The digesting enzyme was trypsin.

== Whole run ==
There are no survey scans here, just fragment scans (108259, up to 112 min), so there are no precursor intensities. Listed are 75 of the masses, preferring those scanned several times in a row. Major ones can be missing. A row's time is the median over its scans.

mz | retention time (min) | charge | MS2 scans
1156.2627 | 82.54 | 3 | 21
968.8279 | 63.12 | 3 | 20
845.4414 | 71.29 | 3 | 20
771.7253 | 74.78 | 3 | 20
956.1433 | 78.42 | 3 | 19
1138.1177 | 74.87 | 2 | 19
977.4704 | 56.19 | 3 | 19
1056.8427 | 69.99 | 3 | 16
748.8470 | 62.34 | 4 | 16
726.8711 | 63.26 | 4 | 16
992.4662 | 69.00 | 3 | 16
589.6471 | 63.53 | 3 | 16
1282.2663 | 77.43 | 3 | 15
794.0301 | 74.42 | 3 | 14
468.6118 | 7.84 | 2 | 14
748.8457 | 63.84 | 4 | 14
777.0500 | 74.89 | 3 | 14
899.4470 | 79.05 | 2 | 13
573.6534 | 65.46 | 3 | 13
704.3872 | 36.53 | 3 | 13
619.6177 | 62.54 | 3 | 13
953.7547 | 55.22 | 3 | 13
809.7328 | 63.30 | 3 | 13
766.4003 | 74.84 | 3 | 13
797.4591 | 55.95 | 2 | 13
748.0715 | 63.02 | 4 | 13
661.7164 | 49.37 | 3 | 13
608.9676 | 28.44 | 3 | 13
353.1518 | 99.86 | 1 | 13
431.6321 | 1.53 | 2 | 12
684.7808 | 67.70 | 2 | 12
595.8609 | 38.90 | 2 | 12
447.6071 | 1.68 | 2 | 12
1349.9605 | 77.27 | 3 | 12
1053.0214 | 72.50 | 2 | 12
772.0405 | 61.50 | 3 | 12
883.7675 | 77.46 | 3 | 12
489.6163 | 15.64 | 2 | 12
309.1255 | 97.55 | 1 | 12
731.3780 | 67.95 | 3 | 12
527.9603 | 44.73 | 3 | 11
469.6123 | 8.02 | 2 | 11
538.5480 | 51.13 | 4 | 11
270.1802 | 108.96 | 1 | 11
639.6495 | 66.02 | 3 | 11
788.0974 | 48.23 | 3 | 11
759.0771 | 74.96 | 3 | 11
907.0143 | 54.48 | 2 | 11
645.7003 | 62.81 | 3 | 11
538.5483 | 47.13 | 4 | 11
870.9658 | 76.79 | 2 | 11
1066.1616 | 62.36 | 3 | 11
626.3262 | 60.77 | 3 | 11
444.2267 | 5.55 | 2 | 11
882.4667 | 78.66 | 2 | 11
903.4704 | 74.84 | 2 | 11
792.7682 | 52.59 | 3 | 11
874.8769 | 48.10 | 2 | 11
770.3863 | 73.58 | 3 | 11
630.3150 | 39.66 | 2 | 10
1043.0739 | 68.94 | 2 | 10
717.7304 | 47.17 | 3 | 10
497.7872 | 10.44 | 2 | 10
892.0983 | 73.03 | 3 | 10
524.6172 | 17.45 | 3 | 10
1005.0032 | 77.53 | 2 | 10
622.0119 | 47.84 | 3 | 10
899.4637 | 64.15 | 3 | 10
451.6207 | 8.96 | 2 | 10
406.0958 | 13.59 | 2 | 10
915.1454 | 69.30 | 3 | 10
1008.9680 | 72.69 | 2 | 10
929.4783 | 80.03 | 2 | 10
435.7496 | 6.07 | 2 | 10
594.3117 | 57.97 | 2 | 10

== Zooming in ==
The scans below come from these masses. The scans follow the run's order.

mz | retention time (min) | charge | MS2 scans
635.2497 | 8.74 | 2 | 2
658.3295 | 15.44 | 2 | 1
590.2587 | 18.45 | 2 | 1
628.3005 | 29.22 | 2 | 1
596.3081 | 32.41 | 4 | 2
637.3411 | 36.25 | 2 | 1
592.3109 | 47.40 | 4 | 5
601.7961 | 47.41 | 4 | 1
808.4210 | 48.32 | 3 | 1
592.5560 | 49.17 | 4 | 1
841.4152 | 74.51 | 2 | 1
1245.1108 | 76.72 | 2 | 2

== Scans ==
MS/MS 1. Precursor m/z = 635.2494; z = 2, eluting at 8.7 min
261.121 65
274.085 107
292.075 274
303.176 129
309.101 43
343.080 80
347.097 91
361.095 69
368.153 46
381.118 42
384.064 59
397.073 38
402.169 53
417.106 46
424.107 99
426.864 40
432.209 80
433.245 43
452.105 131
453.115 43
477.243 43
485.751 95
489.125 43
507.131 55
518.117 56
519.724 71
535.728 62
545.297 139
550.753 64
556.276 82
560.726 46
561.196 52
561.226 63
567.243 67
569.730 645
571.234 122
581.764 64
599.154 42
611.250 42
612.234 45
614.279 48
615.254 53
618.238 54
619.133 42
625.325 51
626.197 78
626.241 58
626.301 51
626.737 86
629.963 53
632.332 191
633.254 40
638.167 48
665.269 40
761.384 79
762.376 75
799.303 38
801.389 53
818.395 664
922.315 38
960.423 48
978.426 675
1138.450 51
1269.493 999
Annotation:
292.08  b2
303.18  y2
347.10  int C(+57.02)GE
424.11  a3
452.11  b3
507.13  int C(+57.02)C(+57.02)GE
545.30  y4
560.73  y9-H2O 2+
561.23  y9-H2O 2+ isotope
569.73  y9 2+
626.24  prec-H2O 2+
626.74  prec-NH3 2+
632.33  y5
638.17  b5
761.38  y6
818.40  y7
960.42  y8-H2O
978.43  y8
1138.45  y9
1269.49  prec
Assignment: MC(+57.02)C(+57.02)GESLEQR (0.99)

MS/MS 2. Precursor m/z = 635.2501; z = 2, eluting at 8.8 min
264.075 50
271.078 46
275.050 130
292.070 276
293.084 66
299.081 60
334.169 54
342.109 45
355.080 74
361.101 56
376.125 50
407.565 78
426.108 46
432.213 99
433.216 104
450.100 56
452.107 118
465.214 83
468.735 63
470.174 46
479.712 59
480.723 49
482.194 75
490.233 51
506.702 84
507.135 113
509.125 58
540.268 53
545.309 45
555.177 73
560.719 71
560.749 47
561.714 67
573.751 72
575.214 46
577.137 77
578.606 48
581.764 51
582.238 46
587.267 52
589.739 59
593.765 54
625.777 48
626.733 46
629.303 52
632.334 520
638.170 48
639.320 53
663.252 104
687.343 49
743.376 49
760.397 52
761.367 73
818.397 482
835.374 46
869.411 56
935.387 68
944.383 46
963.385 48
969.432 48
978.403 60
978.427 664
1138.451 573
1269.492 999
Same precursor as scan 1 and at about the same time. The peaks in common include that scan's b3, b5, y4, y5, y6, y7, y8 and y9.
Annotation:
432.21  y3
452.11  b3
509.13  b4
545.31  y4
560.72  y9-H2O 2+
626.73  prec-NH3 2+
632.33  y5
638.17  b5
743.38  y6-H2O
761.37  y6
818.40  y7
978.43  y8
1138.45  y9
1269.49  prec
Assignment: MC(+57.02)C(+57.02)GESLEQR (0.99)

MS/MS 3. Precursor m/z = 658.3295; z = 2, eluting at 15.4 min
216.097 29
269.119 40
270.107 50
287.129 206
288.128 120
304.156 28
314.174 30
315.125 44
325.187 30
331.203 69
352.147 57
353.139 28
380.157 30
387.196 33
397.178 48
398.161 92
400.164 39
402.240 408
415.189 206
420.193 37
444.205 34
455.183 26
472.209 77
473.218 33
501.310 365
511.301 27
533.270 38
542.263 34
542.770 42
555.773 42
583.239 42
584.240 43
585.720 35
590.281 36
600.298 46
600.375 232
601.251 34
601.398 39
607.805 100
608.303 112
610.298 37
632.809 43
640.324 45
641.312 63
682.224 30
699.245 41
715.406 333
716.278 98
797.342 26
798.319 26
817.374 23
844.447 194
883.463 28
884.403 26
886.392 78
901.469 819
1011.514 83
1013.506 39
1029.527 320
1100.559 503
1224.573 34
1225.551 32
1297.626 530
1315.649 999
Annotation:
216.10  b2
269.12  b3-H2O
270.11  b3-NH3
287.13  b3
314.17  y3-NH3
315.13  int QGE
331.20  y3
387.20  a4
397.18  b4-H2O
398.16  b4-NH3
402.24  y4
415.19  b4
455.18  b5-NH3
472.21  b5
501.31  y5
542.26  y11-NH3 2+
542.77  y11-NH3 2+ isotope
583.24  b6-H2O
600.38  y6
601.25  b6
607.81  y12 2+
608.30  y12 2+ isotope
699.25  b7-NH3
715.41  y7
716.28  b7
797.34  b8-H2O
798.32  b8-NH3
844.45  y8
883.46  y9-H2O
901.47  y9
1011.51  y10-H2O
1029.53  y10
1100.56  y11
1315.65  prec
Assignment: TNAQGEDVVAGVR (0.99)

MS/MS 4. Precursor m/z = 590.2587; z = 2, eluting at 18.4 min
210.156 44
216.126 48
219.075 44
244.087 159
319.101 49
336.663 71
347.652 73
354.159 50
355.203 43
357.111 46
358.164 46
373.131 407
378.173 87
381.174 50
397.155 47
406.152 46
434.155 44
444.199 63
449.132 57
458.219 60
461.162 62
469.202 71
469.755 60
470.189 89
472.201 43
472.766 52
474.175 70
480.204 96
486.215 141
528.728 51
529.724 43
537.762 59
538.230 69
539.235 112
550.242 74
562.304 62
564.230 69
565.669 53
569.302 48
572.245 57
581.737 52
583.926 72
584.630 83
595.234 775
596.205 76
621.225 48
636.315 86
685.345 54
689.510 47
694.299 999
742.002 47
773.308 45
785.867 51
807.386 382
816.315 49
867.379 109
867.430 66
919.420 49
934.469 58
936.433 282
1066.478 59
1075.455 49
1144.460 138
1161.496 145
Annotation:
244.09  b2
347.65  y6 2+
373.13  b3
449.13  int DMDS
458.22  a4
461.16  int VDMD
480.20  y4
486.22  b4
581.74  prec-NH3 2+
595.23  y5
694.30  y6
807.39  y7
936.43  y8
Assignment: NEEIVDMDSK (0.99)

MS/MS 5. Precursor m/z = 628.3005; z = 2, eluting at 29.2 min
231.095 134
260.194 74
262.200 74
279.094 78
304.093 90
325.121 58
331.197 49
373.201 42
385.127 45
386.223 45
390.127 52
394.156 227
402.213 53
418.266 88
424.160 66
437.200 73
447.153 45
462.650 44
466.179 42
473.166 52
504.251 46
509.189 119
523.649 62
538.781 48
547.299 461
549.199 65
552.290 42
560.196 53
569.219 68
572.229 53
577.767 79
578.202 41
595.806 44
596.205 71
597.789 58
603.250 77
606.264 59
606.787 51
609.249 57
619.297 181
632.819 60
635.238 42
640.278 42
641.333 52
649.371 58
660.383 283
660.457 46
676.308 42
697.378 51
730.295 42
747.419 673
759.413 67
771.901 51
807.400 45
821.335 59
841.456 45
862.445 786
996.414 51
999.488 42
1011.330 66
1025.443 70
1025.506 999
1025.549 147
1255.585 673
Annotation:
231.10  b2
260.19  y2
279.09  int YD
394.16  b3
418.27  y4
504.25  y9-H2O 2+
509.19  b4
547.30  y5
577.77  y10 2+
578.20  b5-H2O
596.21  b5
619.30  prec-H2O 2+
660.38  y6
747.42  y7
862.45  y8
996.41  b9
1025.51  y9
Assignment: TEYDSIEGTIK (0.99)

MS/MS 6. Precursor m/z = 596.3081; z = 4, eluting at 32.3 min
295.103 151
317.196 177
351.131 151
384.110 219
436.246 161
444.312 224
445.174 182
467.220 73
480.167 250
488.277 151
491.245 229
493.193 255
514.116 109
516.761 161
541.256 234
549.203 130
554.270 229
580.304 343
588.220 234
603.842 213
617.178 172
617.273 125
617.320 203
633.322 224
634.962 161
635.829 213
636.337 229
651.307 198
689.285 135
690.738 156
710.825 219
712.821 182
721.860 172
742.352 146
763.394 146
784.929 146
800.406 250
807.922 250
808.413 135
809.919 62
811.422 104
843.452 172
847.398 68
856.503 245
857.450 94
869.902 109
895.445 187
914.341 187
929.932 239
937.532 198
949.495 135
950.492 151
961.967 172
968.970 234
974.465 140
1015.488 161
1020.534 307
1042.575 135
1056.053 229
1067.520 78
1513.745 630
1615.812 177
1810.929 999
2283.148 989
Annotation:
444.31  y4
541.26  int PVTAGD
603.84  y12-CH4SO 2+
635.83  y12 2+
636.34  y12 2+ isotope
721.86  y14 2+
807.92  y16 2+
857.45  y17 2+
949.50  y9
950.49  y9 isotope
1020.53  y10
1513.75  y15
1810.93  y18
2283.15  y22
Assignment: VSEQKPVTAGDLHAEGAM(+15.99)TALLK (0.90)

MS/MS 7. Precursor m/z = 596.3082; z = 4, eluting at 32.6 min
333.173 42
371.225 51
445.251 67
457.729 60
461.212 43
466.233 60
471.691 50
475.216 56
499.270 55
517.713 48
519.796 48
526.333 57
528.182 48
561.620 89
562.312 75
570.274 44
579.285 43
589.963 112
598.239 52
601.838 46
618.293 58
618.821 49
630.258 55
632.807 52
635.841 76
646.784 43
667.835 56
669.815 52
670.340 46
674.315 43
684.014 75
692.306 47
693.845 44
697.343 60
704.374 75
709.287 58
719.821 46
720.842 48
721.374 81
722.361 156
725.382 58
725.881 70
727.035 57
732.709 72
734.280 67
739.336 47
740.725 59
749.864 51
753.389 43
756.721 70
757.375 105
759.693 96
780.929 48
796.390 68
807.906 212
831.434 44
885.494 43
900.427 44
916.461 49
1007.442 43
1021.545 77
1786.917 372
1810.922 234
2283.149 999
The same precursor as scan 6 and at about the same time. The peaks in common include scan 6's y12 2+, y16 2+, y18 and y22.
Annotation:
499.27  b10 2+
635.84  y12 2+
725.38  y15-CH4SO 2+
725.88  y15-CH4SO 2+ isotope
732.71  y21 3+
757.38  y15 2+
807.91  y16 2+
885.49  y9-CH4SO
1810.92  y18
2283.15  y22
Assignment: VSEQKPVTAGDLHAEGAM(+15.99)TALLK (0.90)

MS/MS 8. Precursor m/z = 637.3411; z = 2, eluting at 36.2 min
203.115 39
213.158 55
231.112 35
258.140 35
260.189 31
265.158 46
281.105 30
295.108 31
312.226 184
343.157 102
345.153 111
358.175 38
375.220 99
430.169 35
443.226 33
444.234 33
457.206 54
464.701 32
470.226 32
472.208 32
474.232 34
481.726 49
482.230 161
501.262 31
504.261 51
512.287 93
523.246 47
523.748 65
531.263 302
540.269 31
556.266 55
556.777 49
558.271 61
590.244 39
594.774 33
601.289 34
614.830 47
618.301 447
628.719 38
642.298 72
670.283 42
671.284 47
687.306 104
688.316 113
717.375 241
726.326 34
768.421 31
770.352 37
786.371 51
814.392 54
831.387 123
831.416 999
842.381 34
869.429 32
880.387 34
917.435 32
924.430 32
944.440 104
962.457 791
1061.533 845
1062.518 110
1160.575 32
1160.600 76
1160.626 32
Annotation:
213.16  b2
258.14  y2-H2O
312.23  b3
343.16  int VNE
375.22  y3
481.73  y8 2+
504.26  y4
531.26  y9 2+
601.29  y5-NH3
618.30  y5
717.38  y6
814.39  y7-NH3
831.42  y7
944.44  y8-H2O
962.46  y8
1061.53  y9
1160.60  y10
Assignment: IVVMNVNEVEK (0.50); LVVMNVNEVEK (0.50)
Mass alone cannot separate the I and L versions.

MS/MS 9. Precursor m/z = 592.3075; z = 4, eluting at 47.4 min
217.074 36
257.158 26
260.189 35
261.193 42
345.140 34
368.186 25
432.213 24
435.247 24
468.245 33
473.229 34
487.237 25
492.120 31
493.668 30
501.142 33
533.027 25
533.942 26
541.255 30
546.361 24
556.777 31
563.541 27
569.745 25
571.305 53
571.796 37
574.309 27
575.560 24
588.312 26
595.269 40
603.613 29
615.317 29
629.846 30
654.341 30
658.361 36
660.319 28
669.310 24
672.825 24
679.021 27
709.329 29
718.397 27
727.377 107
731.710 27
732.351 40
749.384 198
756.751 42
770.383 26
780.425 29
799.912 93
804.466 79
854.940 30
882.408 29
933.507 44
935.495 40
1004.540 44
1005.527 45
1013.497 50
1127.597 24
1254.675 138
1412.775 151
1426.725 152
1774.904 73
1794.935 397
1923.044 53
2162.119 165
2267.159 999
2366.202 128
Relative to scan 6, this peptide measures about 16.00 Da lighter. Moved by the same mass, divided by the ion's charge: scan 6's y9 to 933.51, y10 to 1004.54, y16 2+ to 799.91, y18 to 1794.94, y22 to 2267.16.
Annotation:
257.16  int QK
345.14  int SEQ
435.25  b8 2+
541.26  int PVTAGD
556.78  b11 2+
571.31  y11 2+
727.38  y21 3+
749.38  y15 2+
799.91  y16 2+
804.47  y8
933.51  y9
1004.54  y10
1254.68  y12
1426.73  y14
1794.94  y18
1923.04  y19
2162.12  y21-H2O
2267.16  y22
Assignment: VSEQKPVTAGDLHAEGAMTALLK (0.99)

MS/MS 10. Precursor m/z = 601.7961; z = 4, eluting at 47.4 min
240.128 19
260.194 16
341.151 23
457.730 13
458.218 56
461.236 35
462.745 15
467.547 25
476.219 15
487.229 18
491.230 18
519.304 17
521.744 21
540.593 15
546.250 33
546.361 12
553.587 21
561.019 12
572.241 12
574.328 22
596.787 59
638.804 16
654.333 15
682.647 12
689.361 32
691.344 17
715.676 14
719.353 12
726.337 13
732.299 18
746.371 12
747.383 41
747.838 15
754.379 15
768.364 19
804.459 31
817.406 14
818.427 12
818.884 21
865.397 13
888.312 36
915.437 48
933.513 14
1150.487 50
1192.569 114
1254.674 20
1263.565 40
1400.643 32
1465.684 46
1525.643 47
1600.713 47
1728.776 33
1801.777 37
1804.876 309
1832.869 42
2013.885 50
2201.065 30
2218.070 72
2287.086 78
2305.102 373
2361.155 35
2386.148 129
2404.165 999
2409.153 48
Relative to scan 9, the neutral mass is about 37.95 Da heavier. Recurring here: that scan's y8, y9 and y12. Moved by the same mass, divided by the ion's charge: that scan's y15 2+ to 768.36, y16 2+ to 818.88, y18 to 1832.87, y22 to 2305.10.
Annotation:
260.19  y2
467.55  b13 3+
491.23  b14 3+
546.25  y16 3+
654.33  y19 3+
715.68  b21 3+
768.36  y15 2+
804.46  y8
818.88  y16 2+
933.51  y9
1150.49  b11
1254.67  y12
1263.57  b12
1400.64  b13
1600.71  b15
1728.78  b17
1832.87  y18
2013.89  b20-H2O
2201.07  y21-NH3
2218.07  y21
2287.09  y22-H2O
2305.10  y22
2404.17  prec
Assignment: VSEQKPVTAGDLHAEGAMTALLK, carrying a calcium ion in place of two protons (+37.947 Da) at an undetermined site (0.90)

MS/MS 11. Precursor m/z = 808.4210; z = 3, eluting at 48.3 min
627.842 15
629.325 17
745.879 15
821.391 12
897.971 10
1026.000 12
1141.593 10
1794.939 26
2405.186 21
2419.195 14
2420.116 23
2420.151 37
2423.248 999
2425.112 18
Annotation:
627.84  y12 2+
629.33  b5
745.88  b14 2+
897.97  y18 2+
1026.00  b20 2+
1141.59  y11
1794.94  y18
2423.25  prec
Assignment: (+57.02)-VSEQKPVTAGDLHAEGAMTALLK (0.30)

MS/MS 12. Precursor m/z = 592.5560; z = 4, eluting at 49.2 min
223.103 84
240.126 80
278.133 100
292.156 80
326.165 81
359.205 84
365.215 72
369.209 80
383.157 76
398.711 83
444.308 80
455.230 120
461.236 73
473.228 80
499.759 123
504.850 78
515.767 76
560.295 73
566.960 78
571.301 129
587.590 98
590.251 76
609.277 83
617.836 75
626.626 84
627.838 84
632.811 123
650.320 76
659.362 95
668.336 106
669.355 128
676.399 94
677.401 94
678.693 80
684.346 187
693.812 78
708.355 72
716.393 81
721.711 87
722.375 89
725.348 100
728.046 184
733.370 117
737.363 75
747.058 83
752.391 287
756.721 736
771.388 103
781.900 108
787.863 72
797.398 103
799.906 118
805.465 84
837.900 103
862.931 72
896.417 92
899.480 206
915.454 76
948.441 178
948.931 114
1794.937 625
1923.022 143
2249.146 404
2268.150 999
Annotation:
365.22  y7-H2O 2+
369.21  int PVTA
444.31  y4
455.23  b13 3+
499.76  b10 2+
571.30  y11 2+
627.84  y12 2+
659.36  y6-NH3
676.40  y6
752.39  b7-NH3
756.72  y22 3+
799.91  y16 2+
837.90  b17-NH3 2+
1794.94  y18
1923.02  y19
2268.15  y22
Assignment: VSEQ(+0.98)KPVTAGDLHAEGAMTALLK (0.40); VSEQKPVTAGDLHAEGAMTALLK with an M+1 precursor (0.20)
The 1 Da shift has two readings: isotope or deamidation.

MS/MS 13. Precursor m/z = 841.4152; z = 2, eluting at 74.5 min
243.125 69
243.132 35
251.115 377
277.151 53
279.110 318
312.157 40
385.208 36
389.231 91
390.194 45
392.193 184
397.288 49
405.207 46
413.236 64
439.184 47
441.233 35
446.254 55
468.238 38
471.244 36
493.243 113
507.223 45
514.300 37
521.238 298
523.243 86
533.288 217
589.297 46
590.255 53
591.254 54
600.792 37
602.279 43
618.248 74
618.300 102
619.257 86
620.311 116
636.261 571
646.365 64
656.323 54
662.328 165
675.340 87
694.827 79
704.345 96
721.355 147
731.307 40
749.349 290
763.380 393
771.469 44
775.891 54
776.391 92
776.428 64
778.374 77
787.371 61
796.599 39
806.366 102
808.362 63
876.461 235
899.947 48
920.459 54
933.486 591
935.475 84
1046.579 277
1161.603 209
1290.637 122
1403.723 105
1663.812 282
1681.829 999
Annotation:
243.13  int LE
251.12  a2
279.11  b2
389.23  y3
392.19  b3
446.25  y4
471.24  int LEDL
493.24  a4
521.24  b4
533.29  y5
618.25  b5-H2O
636.26  b5
662.33  y6
721.36  a6
749.35  b6
763.38  y7
775.89  y14 2+
776.39  y14 2+ isotope
778.37  a7
806.37  b7
876.46  y8
933.49  y9
1046.58  y10
1161.60  y11
1290.64  y12
1403.72  y13
1681.83  prec
Assignment: MFLEDLGLTESGLEK (0.99)

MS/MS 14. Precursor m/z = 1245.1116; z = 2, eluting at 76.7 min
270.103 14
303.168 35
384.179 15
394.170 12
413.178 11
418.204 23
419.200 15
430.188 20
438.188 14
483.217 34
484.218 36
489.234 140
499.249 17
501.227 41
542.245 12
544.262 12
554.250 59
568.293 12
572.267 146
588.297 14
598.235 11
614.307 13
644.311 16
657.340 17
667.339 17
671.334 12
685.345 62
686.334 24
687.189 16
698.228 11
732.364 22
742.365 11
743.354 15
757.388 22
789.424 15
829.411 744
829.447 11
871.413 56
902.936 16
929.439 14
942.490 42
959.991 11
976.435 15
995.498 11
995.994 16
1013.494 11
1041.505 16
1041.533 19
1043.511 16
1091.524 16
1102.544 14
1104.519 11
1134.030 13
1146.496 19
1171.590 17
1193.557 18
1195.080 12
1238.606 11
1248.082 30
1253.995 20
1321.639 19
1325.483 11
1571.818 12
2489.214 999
Annotation: no assignments
Assignment: no peptide assigned

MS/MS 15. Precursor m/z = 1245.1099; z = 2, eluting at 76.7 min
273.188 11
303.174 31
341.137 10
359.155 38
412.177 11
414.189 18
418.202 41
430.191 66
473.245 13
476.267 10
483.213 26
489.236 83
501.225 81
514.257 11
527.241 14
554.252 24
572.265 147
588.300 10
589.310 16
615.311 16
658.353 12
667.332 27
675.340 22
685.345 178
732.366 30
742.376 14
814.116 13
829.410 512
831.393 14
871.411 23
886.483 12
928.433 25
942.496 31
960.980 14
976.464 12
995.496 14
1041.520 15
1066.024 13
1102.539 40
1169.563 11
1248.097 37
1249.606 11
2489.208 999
Annotation: no assignments
Assignment: no confident match

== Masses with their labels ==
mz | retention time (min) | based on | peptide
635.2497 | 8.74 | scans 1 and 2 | MC(+57.02)C(+57.02)GESLEQR
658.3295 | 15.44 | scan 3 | TNAQGEDVVAGVR
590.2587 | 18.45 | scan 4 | NEEIVDMDSK
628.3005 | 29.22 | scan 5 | TEYDSIEGTIK
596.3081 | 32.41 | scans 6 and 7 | VSEQKPVTAGDLHAEGAM(+15.99)TALLK
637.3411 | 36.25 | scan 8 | IVVMNVNEVEK (I or L uncertain)
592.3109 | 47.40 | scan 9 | VSEQKPVTAGDLHAEGAMTALLK
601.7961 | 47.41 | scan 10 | VSEQKPVTAGDLHAEGAMTALLK with a calcium ion in place of two protons (+37.947 Da) (unlocalised)
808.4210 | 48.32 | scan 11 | (+57.02)-VSEQKPVTAGDLHAEGAMTALLK (only a guess)
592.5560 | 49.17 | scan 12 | VSEQ(+0.98)KPVTAGDLHAEGAMTALLK (only a guess)
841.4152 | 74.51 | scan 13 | MFLEDLGLTESGLEK
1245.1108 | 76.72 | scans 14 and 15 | unlabelled